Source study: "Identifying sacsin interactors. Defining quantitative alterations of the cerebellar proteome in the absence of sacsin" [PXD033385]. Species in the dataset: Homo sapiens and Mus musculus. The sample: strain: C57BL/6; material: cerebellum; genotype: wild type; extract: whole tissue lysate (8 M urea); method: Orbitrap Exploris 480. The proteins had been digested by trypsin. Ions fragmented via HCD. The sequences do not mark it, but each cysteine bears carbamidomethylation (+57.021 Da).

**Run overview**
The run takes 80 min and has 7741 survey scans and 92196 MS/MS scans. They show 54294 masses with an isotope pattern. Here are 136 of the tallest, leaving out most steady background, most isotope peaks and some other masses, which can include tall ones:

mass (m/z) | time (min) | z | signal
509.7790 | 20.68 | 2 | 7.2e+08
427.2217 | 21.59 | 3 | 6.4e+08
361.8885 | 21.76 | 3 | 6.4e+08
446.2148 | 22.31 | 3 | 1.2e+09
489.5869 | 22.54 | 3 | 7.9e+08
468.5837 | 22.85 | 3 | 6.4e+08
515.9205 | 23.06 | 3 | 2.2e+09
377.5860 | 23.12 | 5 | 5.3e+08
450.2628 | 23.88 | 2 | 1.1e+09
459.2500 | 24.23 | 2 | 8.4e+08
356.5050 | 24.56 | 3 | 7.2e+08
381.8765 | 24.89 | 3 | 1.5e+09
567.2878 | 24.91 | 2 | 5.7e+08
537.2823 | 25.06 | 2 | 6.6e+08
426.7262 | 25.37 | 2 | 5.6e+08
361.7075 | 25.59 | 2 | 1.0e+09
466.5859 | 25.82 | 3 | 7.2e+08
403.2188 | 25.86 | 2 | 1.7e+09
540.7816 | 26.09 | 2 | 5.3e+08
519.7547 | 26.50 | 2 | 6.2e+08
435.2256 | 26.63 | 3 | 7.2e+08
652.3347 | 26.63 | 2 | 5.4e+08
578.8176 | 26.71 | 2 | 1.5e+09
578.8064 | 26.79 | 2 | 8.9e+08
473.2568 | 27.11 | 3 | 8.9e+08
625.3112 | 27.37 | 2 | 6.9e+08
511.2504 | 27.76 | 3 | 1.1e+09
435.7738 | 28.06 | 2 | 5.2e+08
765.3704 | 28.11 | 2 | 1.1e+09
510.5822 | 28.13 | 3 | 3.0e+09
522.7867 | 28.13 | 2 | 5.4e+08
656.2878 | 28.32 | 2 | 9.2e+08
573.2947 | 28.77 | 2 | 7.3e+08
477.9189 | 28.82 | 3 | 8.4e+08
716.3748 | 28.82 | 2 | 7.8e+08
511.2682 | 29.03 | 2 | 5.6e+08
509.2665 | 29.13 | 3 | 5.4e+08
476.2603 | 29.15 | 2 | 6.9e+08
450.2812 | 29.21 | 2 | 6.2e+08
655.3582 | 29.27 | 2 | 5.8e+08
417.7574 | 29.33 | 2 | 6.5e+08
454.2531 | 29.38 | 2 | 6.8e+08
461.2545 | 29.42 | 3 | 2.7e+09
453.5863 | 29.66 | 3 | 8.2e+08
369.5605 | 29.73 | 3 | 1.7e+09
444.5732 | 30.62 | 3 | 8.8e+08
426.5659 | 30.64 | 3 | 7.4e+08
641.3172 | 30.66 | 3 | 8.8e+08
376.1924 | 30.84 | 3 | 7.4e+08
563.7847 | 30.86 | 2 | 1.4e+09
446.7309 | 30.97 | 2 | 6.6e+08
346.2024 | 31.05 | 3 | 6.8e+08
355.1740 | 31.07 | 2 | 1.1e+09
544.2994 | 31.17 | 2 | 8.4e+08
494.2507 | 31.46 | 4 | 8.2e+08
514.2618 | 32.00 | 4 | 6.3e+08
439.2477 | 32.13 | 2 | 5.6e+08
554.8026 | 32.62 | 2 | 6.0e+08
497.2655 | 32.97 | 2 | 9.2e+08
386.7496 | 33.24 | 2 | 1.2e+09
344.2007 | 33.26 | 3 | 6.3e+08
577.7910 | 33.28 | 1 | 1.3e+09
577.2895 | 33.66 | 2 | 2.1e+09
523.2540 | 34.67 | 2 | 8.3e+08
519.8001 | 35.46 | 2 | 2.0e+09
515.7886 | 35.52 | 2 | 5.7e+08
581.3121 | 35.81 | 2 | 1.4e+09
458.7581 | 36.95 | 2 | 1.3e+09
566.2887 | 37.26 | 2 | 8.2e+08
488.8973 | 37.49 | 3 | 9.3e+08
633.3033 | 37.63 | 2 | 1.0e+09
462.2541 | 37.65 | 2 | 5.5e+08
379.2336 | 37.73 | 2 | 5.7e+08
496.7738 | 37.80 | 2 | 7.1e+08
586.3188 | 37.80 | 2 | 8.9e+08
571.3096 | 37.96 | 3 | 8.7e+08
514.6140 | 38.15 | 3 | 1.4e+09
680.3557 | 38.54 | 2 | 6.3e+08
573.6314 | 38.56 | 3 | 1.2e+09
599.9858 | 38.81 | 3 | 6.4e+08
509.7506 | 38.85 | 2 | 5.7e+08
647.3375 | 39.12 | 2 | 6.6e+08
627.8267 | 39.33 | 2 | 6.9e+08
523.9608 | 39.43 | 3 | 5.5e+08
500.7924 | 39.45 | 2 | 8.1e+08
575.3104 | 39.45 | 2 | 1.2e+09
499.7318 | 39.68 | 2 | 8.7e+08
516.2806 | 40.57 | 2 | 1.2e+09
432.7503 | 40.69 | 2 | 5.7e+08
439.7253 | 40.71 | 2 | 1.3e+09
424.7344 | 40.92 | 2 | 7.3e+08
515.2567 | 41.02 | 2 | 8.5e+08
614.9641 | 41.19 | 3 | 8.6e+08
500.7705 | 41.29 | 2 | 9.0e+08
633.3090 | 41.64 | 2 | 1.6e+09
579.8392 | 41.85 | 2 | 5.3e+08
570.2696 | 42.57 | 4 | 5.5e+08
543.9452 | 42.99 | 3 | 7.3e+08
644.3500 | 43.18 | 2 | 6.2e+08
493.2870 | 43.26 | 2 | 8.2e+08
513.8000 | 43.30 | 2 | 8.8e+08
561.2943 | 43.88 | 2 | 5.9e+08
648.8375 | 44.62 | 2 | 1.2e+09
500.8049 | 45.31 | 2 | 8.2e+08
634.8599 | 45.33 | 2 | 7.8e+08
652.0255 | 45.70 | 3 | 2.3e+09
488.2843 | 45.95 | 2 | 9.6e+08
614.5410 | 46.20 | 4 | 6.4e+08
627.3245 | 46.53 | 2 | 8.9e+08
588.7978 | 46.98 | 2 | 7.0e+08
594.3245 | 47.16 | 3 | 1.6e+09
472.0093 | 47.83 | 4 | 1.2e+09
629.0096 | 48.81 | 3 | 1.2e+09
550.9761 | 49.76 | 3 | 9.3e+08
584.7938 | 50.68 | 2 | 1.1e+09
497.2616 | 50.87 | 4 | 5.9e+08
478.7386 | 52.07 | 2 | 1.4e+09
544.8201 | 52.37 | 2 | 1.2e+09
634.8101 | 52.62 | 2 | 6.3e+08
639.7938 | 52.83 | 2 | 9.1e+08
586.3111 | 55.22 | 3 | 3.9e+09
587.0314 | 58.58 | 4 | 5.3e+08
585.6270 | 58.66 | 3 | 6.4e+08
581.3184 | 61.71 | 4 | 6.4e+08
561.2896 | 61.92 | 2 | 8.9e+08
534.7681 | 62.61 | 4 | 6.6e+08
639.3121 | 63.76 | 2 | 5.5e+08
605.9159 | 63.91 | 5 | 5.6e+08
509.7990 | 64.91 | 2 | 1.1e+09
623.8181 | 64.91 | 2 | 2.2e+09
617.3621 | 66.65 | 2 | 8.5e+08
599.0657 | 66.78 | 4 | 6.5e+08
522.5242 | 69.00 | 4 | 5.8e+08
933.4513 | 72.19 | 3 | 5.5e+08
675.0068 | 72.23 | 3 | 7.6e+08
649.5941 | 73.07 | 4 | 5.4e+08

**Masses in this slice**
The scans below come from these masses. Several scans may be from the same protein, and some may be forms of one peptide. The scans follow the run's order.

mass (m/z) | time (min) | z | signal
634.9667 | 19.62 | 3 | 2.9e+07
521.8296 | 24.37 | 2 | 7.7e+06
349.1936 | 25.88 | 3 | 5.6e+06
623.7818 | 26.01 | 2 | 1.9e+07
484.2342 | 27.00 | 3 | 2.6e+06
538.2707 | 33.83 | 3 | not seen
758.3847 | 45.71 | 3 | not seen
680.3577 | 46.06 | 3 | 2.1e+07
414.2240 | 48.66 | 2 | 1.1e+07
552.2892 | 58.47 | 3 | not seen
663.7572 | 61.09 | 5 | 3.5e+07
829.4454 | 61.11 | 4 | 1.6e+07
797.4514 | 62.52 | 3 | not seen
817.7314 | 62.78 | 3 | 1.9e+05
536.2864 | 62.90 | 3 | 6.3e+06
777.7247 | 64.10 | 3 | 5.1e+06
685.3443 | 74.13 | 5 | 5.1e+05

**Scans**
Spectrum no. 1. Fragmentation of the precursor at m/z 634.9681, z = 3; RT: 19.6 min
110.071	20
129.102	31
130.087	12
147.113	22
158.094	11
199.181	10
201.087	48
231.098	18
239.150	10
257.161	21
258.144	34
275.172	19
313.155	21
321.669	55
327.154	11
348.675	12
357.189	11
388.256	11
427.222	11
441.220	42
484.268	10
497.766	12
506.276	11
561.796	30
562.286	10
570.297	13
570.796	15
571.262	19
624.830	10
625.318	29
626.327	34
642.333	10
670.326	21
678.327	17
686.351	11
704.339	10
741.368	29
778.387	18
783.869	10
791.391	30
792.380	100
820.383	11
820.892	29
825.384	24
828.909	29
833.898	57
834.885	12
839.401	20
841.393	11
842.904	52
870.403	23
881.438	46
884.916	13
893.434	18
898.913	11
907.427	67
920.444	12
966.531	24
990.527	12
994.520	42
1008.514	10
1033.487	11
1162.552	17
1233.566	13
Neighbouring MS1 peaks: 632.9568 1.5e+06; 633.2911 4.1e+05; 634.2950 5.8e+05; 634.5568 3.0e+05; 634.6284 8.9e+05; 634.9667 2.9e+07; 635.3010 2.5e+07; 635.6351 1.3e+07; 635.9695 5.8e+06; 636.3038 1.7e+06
Interpreted peaks:
y7: 791.391
y9 +NQ: 1033.487
y10 +E: 1162.552
y11 +A: 1233.566
b5: 571.262
b6 +V: 670.326
b7 +A: 741.368
b8 +E: 870.403
b12++: 678.327
b14++ +VE: 792.380
b15++ +T: 842.904
b16++ +E: 907.427
y2-H2O: 201.087
y6-H2O: 686.351
b6-NH3++: 327.154
b14-NH3++: 783.869
b15-H2O++: 833.898
b16-NH3++: 898.913
a6: 642.333
Proposed peptides:
1) GERNNVAENQSRVETEA, probability 99%
From: Peptidyl-prolyl cis-trans isomerase FKBP4 (Fkbp4, P30416)

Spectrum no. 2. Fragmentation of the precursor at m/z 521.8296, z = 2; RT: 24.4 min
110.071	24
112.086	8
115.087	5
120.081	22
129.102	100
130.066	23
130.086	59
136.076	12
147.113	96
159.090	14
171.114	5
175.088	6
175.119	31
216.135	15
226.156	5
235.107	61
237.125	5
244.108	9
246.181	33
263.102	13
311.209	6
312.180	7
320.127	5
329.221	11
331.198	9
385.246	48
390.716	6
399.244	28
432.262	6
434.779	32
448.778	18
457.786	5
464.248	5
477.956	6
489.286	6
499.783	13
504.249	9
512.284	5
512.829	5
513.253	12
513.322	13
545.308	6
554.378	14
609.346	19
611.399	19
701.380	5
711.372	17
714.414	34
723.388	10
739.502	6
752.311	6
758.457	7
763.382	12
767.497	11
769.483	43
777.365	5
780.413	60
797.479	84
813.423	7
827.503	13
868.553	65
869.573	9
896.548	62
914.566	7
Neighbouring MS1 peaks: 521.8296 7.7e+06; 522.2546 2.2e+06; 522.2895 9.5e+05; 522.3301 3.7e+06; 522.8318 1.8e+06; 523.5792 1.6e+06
Interpreted peaks:
y1 +K: 147.113
y2 +V: 246.181
y3 +W: 432.262
y4 +G: 489.286
y7 +GLV: 758.457
y8 +R: 914.566
y8++: 457.786
b5: 554.378
b6 +G: 611.399
b7 +W: 797.479
b7++: 399.244
b8 +V: 896.548
b8++: 448.778
y1-H2O: 129.102
y1-NH3: 130.086
a7: 769.483
a8: 868.553
precursor-H2O++: 512.829
precursor-NH3++: 513.322
imm. R-NH3: 112.086
imm. W: 159.090
Proposed peptides:
1) KRGLVGWVK, probability 99%
From: Acylphosphatase-2 (Acyp2, P56375)
Another precursor seems to contribute: DFGNSPLHR (2+, m/z 521.76): y1 175.119, b2 263.102, y2 312.180, b3 320.127, y5 609.346, y6 723.388, y7 780.413

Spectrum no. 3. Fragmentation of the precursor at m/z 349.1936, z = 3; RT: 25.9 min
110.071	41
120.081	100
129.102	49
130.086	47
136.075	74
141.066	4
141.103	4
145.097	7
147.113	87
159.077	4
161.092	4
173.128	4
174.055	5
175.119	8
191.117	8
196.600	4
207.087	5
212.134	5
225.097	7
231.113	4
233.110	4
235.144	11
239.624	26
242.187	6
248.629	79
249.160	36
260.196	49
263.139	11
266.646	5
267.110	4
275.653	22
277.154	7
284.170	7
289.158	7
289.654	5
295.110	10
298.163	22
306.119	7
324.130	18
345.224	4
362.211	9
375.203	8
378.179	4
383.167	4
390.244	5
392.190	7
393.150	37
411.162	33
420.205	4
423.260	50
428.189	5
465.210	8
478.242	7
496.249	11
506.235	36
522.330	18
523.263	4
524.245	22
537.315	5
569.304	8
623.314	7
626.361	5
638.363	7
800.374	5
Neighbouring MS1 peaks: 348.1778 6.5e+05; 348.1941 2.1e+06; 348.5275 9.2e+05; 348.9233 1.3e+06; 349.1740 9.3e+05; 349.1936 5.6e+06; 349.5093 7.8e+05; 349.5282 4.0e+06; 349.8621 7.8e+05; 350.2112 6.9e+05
Interpreted peaks:
y1 +K: 147.113
y2 +L: 260.196
y3 +Y: 423.260
y3++: 212.134
y4 +V: 522.330
b3 +GEH: 324.130
b4 +S: 411.162
b5 +I: 524.245
b6 +V: 623.314
y1-H2O: 129.102
y1-NH3: 130.086
y2-H2O: 242.187
b3-H2O: 306.119
b4-H2O: 393.150
b5-H2O: 506.235
a2: 159.077
a4: 383.167
a5: 496.249
internal-HS-H2O: 207.087
internal-HS: 225.097
internal-VY-CO: 235.144
internal-YL-CO: 249.160
internal-VY: 263.139
internal-EH: 267.110
internal-YL: 277.154
imm. H: 110.071
imm. Y: 136.075
Proposed peptides:
1) GEHSIVYLK, probability 99%
From: Peptidyl-prolyl cis-trans isomerase FKBP4 (Fkbp4, P30416)

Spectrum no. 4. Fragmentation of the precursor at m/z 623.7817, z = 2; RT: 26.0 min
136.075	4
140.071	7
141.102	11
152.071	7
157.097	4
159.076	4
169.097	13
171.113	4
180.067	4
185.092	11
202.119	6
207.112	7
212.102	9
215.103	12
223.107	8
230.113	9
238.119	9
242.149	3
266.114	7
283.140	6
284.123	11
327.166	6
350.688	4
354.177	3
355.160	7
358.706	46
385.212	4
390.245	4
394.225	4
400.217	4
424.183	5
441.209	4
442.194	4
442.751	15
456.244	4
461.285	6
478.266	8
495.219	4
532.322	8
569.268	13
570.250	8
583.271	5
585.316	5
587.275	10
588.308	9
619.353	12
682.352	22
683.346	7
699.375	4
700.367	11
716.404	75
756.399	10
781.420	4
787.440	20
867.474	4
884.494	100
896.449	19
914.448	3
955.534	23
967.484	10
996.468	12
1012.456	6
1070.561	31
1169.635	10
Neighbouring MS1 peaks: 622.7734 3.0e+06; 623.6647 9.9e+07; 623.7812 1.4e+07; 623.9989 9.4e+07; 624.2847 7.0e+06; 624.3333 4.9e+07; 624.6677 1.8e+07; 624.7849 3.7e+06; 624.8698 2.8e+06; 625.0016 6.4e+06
Interpreted peaks: no ion series assigned
Proposed peptides: not identified
Some peaks fit a peptide that may have been co-isolated: QTAASAGLVDAPAPSAASRK (3+, m/z 623.67): b2 230.113, y3 390.245, y4 461.285, y5 532.322, b7 587.275, y6 619.353, b8 700.367, y7 716.404, y8 787.440, y9 884.494, y10 955.534, y11 1070.561

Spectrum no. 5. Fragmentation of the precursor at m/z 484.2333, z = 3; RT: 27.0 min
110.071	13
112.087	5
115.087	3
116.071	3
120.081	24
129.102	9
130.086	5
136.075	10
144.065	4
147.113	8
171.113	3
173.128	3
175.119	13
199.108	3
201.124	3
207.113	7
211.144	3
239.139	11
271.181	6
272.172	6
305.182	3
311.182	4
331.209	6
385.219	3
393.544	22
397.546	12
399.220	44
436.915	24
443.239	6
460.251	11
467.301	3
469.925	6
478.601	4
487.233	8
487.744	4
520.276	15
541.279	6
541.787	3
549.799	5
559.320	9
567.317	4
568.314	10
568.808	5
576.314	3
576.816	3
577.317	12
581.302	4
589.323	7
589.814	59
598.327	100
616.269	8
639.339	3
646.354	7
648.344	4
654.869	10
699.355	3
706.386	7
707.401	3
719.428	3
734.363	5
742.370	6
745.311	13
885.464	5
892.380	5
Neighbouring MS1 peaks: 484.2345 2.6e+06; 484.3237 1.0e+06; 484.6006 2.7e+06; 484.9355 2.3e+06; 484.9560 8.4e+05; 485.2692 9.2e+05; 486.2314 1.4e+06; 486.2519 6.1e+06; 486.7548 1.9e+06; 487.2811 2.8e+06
Interpreted peaks:
y1 +R: 175.119
y3 +VG: 331.209
y4 +E: 460.251
y5 +V: 559.320
y6 +F: 706.386
b5: 616.269
b6 +E: 745.311
b7 +F: 892.380
imm. R-NH3: 112.087
imm. F: 120.081
Proposed peptides:
1) RSENEEFVEVGR, probability 99%
From: cAMP-dependent protein kinase type I-alpha regulatory subunit (Prkar1a, Q9DBC7)

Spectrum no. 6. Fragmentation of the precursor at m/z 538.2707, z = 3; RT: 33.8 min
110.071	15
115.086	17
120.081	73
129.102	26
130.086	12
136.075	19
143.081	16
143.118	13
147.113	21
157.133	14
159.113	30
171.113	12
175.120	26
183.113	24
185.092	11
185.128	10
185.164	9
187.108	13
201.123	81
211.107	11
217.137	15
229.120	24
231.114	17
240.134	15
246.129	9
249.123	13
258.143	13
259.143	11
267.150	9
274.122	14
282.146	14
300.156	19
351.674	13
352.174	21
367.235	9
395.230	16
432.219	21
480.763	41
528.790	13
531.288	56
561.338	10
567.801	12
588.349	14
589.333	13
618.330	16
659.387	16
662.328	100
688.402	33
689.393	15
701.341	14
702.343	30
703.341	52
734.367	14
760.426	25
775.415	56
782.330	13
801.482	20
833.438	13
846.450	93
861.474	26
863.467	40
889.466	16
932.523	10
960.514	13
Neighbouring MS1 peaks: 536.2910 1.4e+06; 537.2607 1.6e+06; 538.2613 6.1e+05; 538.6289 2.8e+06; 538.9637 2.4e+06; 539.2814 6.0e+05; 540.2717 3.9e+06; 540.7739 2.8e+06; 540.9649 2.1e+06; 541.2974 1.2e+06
Interpreted peaks:
y1 +K: 147.113
y5: 588.349
y6 +A: 659.387
y7 +T: 760.426
y8 +T: 861.474
y10++ +CL: 567.801
y11++ +T: 618.330
y1-H2O: 129.102
y1-NH3: 130.086
y2-H2O: 258.143
a2: 249.123
imm. F: 120.081
Proposed peptides:
1) EFTTCLTTAGVREK, probability 99%
From: Protein FAM114A2 (Fam114a2, Q8VE88)
Another precursor seems to contribute: EVALMVQER (2+, m/z 537.78): y1 175.120, b2 229.120, b3 300.156, y3 432.219, y4 531.288, y5 662.328, y6 775.415, y7 846.450

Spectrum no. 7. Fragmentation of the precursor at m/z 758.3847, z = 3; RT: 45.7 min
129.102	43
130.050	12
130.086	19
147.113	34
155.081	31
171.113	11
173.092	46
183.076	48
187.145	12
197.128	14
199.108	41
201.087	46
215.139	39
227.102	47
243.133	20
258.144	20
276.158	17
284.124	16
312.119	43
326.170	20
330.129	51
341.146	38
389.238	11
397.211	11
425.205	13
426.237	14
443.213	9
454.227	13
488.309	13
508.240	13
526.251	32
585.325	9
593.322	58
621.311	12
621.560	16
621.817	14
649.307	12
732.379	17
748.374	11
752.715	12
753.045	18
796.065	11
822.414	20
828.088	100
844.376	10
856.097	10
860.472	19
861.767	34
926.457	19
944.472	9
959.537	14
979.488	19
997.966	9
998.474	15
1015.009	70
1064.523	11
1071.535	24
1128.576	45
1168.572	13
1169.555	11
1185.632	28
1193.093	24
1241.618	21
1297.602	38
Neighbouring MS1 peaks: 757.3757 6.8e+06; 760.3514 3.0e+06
Interpreted peaks:
y1 +K: 147.113
b17++: 926.457
y1-H2O: 129.102
y1-NH3: 130.086
y2-NH3: 258.144
precursor-NH3+++: 752.715
precursor-NH3+++ M+1: 753.045
Proposed peptides:
1) RGEAHLAVNDFDLARADFQK, probability 60%
From: Peptidyl-prolyl cis-trans isomerase FKBP4 (Fkbp4, P30416), if the peptide is right
Another precursor seems to contribute: EAELTPENIAAAREESEPEVKEDVIEK (4+, m/z 757.12): b2 201.087, b3 330.129, y3 389.238, b4 443.213, y4 488.309, y6 732.379, y7 860.472, y8 959.537, y10 1185.632

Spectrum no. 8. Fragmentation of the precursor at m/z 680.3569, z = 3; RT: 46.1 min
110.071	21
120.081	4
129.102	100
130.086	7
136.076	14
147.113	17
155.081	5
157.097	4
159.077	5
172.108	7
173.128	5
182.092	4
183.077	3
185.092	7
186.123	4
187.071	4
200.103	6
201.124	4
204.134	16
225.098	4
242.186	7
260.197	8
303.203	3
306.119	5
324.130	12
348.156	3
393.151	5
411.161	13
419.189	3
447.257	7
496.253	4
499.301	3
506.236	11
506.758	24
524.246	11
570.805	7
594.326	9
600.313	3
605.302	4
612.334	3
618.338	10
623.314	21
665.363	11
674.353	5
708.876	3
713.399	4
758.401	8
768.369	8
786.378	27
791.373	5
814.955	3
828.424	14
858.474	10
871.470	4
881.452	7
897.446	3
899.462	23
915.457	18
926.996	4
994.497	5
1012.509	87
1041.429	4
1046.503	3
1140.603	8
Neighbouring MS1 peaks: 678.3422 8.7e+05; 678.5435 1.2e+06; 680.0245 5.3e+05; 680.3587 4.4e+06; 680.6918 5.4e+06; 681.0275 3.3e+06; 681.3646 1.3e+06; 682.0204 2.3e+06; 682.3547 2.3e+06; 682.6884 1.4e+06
Relative to scan 3, the neutral mass is about 993.49 Da heavier. Shared peaks include that scan's b3, b4, b5, b6 and y1. Moved by the same mass, divided by the ion's charge: that scan's y3++ to 708.876 (y13++ here).
Interpreted peaks:
y1 +K: 147.113
y2 +G: 204.134
y3 +V: 303.203
y5 +GS: 447.257
y6 +F: 594.326
y7 +A: 665.363
y8 +Y: 828.424
y9 +S: 915.457
y10 +P: 1012.509
y10++: 506.758
y11 +K: 1140.603
y11++: 570.805
y13++ +YL: 708.876
y15++ +IV: 814.955
y16++ +S: 858.474
y17++ +H: 926.996
b2 +GE: 187.071
b3 +H: 324.130
b4 +S: 411.161
b5 +I: 524.246
b6 +V: 623.314
b7 +Y: 786.378
b8 +L: 899.462
y1-H2O: 129.102
y1-NH3: 130.086
y2-H2O: 186.123
y9-H2O: 897.446
y10-H2O: 994.497
y12-H2O++: 618.338
b3-H2O: 306.119
b4-H2O: 393.151
b5-H2O: 506.236
b6-H2O: 605.302
b7-H2O: 768.369
b8-H2O: 881.452
a2: 159.077
a5: 496.253
a8: 871.470
precursor-H2O+++: 674.353
internal-VG: 157.097
internal-SI-CO: 173.128
internal-PS: 185.092
internal-SI: 201.124
internal-HS: 225.098
internal-LK: 242.186
internal-PSY: 348.156
internal-PSYA: 419.189
imm. H: 110.071
imm. F: 120.081
imm. Y: 136.076
Proposed peptides:
1) GEHSIVYLKPSYAFGSVGK, probability 99%
From: Peptidyl-prolyl cis-trans isomerase FKBP4 (Fkbp4, P30416)

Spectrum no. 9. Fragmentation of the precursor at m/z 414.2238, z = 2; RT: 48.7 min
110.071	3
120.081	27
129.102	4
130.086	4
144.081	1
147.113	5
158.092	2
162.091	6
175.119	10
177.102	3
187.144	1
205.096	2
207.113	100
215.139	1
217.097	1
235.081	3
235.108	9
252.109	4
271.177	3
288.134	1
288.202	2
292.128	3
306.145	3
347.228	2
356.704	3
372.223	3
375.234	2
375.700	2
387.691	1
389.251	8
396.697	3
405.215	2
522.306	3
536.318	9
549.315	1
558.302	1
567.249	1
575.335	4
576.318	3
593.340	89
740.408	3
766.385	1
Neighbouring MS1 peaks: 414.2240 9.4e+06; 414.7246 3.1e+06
Interpreted peaks:
y1 +R: 175.119
y2 +L: 288.202
y3 +T: 389.251
y4 +F: 536.318
y5 +G: 593.340
y6 +F: 740.408
b2 +SF: 235.108
b3 +G: 292.128
y1-NH3: 158.092
y2-NH3: 271.177
y3-NH3: 372.223
y5-NH3: 576.318
b2-H2O: 217.097
a2: 207.113
precursor-H2O++: 405.215
internal-FG-CO: 177.102
internal-TL-CO: 187.144
internal-FG: 205.096
internal-TL: 215.139
internal-GFT-H2O: 288.134
internal-GFT: 306.145
imm. F: 120.081
Proposed peptides:
1) SFGFTLR, probability 99%
From: Delphilin (Grid2ip, Q0QWG9) (or a close relative)

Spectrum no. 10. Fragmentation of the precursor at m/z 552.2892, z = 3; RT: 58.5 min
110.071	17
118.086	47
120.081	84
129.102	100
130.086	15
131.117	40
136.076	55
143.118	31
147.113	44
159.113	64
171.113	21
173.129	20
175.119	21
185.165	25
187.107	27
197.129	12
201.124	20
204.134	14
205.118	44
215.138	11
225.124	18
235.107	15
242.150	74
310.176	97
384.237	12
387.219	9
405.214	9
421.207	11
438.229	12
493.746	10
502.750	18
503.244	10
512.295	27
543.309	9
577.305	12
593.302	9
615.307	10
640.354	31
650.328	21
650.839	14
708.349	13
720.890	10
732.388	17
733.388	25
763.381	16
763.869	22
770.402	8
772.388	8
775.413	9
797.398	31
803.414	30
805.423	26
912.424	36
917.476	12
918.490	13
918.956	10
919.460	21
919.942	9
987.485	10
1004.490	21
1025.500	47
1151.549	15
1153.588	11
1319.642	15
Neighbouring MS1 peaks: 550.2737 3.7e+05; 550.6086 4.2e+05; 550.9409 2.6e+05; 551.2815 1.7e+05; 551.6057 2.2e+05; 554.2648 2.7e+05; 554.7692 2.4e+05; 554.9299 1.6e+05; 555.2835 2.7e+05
Interpreted peaks:
y1 +V: 118.086
y2 +S: 205.118
b3 +RNI: 384.237
b4 +Q: 512.295
b5 +Q: 640.354
b6 +Y: 803.414
b8 +NS: 1004.490
b8++: 502.750
b9 +F: 1151.549
y2-H2O: 187.107
y4-H2O: 387.219
b8-H2O++: 493.746
b11-H2O: 1319.642
internal-SFVS: 421.207
imm. F: 120.081
imm. Y: 136.076
Proposed peptides:
1) RNIQQYNSFVSLSV, probability 99%
From: cAMP-dependent protein kinase type I-alpha regulatory subunit (Prkar1a, Q9DBC7)
Another precursor seems to contribute: LQDFKLDFGNFQGK (3+, m/z 552.95): y1 147.113, y2 204.134, b2 242.150, y5 593.302, y6 650.328, y7 797.398, y8 912.424, y9 1025.500

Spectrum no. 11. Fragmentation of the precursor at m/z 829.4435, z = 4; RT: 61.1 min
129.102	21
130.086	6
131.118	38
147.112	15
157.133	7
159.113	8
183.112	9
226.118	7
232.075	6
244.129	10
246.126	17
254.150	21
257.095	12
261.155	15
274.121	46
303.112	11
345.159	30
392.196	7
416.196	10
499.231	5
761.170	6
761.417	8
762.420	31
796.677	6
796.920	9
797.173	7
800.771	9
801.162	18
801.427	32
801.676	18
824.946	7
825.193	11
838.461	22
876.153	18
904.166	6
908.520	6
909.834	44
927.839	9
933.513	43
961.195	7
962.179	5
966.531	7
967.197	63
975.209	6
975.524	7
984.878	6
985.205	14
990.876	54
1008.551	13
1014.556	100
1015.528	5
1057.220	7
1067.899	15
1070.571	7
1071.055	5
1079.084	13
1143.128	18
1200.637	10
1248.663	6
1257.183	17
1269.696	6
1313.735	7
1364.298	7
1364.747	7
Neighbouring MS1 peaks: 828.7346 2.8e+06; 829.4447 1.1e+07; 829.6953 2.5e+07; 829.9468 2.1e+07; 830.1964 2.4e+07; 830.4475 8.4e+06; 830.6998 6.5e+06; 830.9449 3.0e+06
Interpreted peaks:
y1 +K: 147.112
y2 +N: 261.155
y3 +M: 392.196
y16++: 908.520
y19++ +PED: 1079.084
y20++ +K: 1143.128
y20+++: 762.420
y21++ +D: 1200.637
y21+++: 800.771
y22++ +L: 1257.183
y22+++: 838.461
y23++ +I: 1313.735
y23+++: 876.153
y24+++ +T: 909.834
y25+++ +A: 933.513
y26+++ +T: 967.197
y27+++ +A: 990.876
y28+++ +A: 1014.556
y28++++: 761.170
y29+++ +C: 1067.899
b2 +LC: 274.121
b3 +A: 345.159
b4 +A: 416.196
y1-H2O: 129.102
y1-NH3: 130.086
y2-NH3: 244.129
y19-NH3++: 1070.571
y22-NH3++: 1248.663
b5-H2O: 499.231
a2: 246.126
precursor-H2O++++: 824.946
precursor-NH3++++: 825.193
internal-CA: 232.075
internal-CAA: 303.112
y28++++ M+1: 761.417
Proposed peptides:
1) LCAATATILDKPEDRVSVTIRPGMTLLMNK, probability 98%
From: D-dopachrome decarboxylase (Ddt, O35215)

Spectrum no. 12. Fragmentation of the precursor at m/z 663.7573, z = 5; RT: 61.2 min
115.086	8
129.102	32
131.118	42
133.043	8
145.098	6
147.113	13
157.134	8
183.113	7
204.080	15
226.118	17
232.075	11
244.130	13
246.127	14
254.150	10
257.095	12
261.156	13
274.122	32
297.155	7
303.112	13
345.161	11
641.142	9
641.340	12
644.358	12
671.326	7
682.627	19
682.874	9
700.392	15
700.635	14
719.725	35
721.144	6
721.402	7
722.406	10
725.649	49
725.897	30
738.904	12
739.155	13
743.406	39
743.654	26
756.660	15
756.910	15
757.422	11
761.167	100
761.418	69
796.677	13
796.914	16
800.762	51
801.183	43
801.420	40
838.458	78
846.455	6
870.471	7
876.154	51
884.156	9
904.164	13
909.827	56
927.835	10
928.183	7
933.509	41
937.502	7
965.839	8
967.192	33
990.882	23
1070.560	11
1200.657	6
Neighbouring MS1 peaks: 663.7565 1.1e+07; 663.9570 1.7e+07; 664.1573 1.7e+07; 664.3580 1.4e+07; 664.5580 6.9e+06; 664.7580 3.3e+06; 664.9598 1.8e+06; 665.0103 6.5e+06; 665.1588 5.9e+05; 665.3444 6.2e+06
The same neutral mass as scan 11, at another charge and at about the same time. Recurring here: that scan's y21++, y21+++, y22+++, y23+++, y24+++, y25+++, y26+++ and y27+++.
Interpreted peaks:
y1 +K: 147.113
y2 +N: 261.156
y17+++: 644.358
y19+++ +PE: 719.725
y21++ +DK: 1200.657
y21+++: 800.762
y22+++ +L: 838.458
y23+++ +I: 876.154
y24+++ +T: 909.827
y25+++ +A: 933.509
y26+++ +T: 967.192
y27+++ +A: 990.882
y29^5 +CA: 641.142
b2 +LC: 274.122
b3 +A: 345.161
b26+++: 937.502
y1-H2O: 129.102
y2-NH3: 244.130
y19-NH3++: 1070.560
b7-H2O: 671.326
a2: 246.127
internal-CAA: 303.112
imm. C(cam): 133.043
y29^5 M+1: 641.340
Proposed peptides:
1) LCAATATILDKPEDRVSVTIRPGMTLLMNK, probability 90%
From: D-dopachrome decarboxylase (Ddt, O35215)

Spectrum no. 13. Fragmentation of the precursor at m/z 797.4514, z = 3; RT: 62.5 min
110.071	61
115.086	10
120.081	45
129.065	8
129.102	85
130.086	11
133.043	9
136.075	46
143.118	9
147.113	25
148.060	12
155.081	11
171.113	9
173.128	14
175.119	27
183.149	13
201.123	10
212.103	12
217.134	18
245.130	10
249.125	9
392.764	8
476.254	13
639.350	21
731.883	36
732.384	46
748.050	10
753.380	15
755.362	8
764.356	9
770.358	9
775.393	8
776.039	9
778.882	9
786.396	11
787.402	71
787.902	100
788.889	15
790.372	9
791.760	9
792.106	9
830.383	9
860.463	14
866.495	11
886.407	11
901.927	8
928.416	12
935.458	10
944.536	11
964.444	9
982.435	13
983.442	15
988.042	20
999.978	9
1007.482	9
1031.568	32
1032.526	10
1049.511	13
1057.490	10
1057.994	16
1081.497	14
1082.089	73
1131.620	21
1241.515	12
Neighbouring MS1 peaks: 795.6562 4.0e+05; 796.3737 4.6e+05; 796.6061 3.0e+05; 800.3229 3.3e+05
Interpreted peaks:
y1 +R: 175.119
y6++: 392.764
y10++: 639.350
y14++: 866.495
y16++ +GV: 944.536
y17++ +S: 988.042
y18++ +S: 1031.568
y19++ +T: 1082.089
y20++ +V: 1131.620
imm. Y: 136.075
Proposed peptides:
1) KVTSSGVLLLDNYTDRIQVLR, probability 90%
From: Phosphodiesterase (Pde4b, B1AWC9)

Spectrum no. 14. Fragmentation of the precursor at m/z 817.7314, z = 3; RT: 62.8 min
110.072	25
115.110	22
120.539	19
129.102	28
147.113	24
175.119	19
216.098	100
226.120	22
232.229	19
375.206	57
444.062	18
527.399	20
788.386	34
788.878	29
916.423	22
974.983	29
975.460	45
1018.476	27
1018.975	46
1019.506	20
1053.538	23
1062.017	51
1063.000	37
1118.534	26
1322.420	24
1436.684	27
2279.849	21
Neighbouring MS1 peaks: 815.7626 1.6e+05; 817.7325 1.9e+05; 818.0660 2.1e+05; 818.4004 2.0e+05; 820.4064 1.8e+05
Interpreted peaks:
y1 +K: 147.113
y3 +PM: 375.206
y13++: 788.386
y17++: 1018.476
y18++ +S: 1062.017
y19++ +L: 1118.534
b2 +TN: 216.098
b17++: 974.983
y1-H2O: 129.102
internal-QP: 226.120
y17++ M+1: 1018.975
Proposed peptides:
1) TNLSSMELPFRNDFAQPQPMK, probability 90%
From: Neuropilin and tolloid-like protein 2 (Neto2, Q8BNJ6)

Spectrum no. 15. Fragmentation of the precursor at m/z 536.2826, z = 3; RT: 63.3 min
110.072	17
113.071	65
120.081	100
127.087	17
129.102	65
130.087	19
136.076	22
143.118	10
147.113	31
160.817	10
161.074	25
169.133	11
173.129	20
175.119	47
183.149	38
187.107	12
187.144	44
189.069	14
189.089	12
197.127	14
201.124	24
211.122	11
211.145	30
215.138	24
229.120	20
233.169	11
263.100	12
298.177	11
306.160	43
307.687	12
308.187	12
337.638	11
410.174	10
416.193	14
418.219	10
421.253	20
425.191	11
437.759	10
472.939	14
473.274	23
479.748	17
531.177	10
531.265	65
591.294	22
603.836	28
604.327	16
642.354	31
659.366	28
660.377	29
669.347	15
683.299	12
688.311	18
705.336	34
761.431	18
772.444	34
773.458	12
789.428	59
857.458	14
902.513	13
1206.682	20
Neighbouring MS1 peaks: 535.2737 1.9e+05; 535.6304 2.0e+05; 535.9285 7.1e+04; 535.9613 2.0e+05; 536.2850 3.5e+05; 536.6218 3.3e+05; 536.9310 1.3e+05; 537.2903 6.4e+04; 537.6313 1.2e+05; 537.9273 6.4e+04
Interpreted peaks:
y1 +R: 175.119
y2 +M: 306.160
y5 +GLD: 591.294
y6 +N: 705.336
b4: 416.193
b6 +IL: 642.354
b7 +F: 789.428
b8 +L: 902.513
y6-NH3: 688.311
a7: 761.431
imm. F: 120.081
Proposed peptides:
1) SGDRILFLNGLDMR, probability 99%
From: Delphilin (Grid2ip, Q0QWG9)

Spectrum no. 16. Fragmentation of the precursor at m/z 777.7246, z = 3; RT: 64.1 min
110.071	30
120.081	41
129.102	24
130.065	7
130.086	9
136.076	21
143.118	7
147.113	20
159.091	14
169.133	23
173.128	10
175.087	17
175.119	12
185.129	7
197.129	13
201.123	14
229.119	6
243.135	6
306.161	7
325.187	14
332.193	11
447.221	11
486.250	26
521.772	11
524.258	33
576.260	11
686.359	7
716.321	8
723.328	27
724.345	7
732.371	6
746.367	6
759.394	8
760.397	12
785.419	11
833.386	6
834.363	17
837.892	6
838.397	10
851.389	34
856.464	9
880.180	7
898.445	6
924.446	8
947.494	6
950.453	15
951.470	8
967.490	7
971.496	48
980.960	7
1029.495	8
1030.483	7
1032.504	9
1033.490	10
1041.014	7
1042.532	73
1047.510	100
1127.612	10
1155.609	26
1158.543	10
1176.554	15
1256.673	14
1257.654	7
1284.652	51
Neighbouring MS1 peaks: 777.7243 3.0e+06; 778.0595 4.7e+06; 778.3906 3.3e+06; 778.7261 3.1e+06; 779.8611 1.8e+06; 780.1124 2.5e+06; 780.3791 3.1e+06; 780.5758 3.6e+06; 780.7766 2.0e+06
Interpreted peaks:
y1 +K: 147.113
y3 +GQ: 332.193
y4 +D: 447.221
y5 +E: 576.260
y6 +F: 723.328
y7 +Q: 851.389
y8 +V: 950.453
y9 +P: 1047.510
y9++: 524.258
y10 +E: 1176.554
b5: 686.359
b6 +V: 785.419
b7 +A: 856.464
b8 +D: 971.496
b8++: 486.250
b9 +A: 1042.532
b9++: 521.772
b10 +L: 1155.609
b11 +E: 1284.652
y1-H2O: 129.102
y1-NH3: 130.086
y7-H2O: 833.386
y7-NH3: 834.363
y9-H2O: 1029.495
y9-NH3: 1030.483
y10-H2O: 1158.543
b13-NH3++: 732.371
internal-PV-CO: 169.133
internal-TV-CO: 173.128
internal-AL: 185.129
internal-PV: 197.129
internal-TV: 201.123
internal-LE: 243.135
internal-PVQ: 325.187
internal-PVQFED: 716.321
imm. F: 120.081
imm. W: 159.091
Proposed peptides:
1) WERLTVADALEPVQFEDGQK, probability 99%
From: cAMP-dependent protein kinase type I-alpha regulatory subunit (Prkar1a, Q9DBC7)

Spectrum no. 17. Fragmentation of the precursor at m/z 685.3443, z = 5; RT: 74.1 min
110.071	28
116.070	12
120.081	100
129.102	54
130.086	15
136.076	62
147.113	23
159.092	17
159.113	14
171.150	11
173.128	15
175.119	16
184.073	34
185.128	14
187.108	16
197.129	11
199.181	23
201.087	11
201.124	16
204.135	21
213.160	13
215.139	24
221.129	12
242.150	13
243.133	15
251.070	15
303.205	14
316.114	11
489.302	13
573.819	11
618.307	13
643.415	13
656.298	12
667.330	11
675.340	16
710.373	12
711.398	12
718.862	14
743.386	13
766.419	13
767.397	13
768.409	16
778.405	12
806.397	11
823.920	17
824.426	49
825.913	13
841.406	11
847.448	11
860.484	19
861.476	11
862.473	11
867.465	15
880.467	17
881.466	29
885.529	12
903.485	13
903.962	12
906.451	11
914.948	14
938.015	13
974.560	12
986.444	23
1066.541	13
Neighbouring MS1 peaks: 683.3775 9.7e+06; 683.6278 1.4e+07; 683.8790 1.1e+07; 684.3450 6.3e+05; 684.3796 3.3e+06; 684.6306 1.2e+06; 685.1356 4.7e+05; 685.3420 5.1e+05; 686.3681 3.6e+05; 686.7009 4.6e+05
Interpreted peaks: no ion series assigned
Proposed peptides: no reliable match

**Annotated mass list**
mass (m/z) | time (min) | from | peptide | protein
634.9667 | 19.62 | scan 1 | GERNNVAENQSRVETEA | Fkbp4
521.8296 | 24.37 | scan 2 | KRGLVGWVK | Acyp2
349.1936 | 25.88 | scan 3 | GEHSIVYLK | Fkbp4
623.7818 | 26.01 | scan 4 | unknown | -
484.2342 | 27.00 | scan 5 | RSENEEFVEVGR | Prkar1a
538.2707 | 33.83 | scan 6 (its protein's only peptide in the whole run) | EFTTCLTTAGVREK | Fam114a2 (rests on one peptide)
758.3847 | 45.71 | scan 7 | RGEAHLAVNDFDLARADFQK (uncertain) | Fkbp4, if the peptide is right
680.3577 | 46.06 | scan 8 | GEHSIVYLKPSYAFGSVGK | Fkbp4
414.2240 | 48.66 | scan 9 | SFGFTLR | Grid2ip (or a close relative)
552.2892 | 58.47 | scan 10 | RNIQQYNSFVSLSV | Prkar1a
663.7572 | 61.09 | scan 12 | LCAATATILDKPEDRVSVTIRPGMTLLMNK | Ddt
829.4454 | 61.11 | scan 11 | LCAATATILDKPEDRVSVTIRPGMTLLMNK | Ddt
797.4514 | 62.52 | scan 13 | KVTSSGVLLLDNYTDRIQVLR | Pde4b
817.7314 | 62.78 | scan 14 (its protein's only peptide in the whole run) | TNLSSMELPFRNDFAQPQPMK | Neto2 (rests on one peptide)
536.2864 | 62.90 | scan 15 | SGDRILFLNGLDMR | Grid2ip
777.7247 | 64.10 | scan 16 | WERLTVADALEPVQFEDGQK | Prkar1a
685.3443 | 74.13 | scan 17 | unknown | -

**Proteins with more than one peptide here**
- Scans 1, 3 and 8: 3 peptides of Peptidyl-prolyl cis-trans isomerase FKBP4 (Fkbp4, P30416). These scans cover residues 214-232 and 442-458 of its 458 residues. Scan 7 may belong here too.
- Scans 5, 10 and 16: 3 peptides of cAMP-dependent protein kinase type I-alpha regulatory subunit (Prkar1a, Q9DBC7). These scans cover residues 262-281, 306-317 and 368-381 of its 381 residues.
- Scans 9 and 15: 2 peptides of Delphilin (Grid2ip, Q0QWG9). These scans cover residues 277-283 and 306-319 of its 1203 residues. 1 of the peptides could also come from a close relative.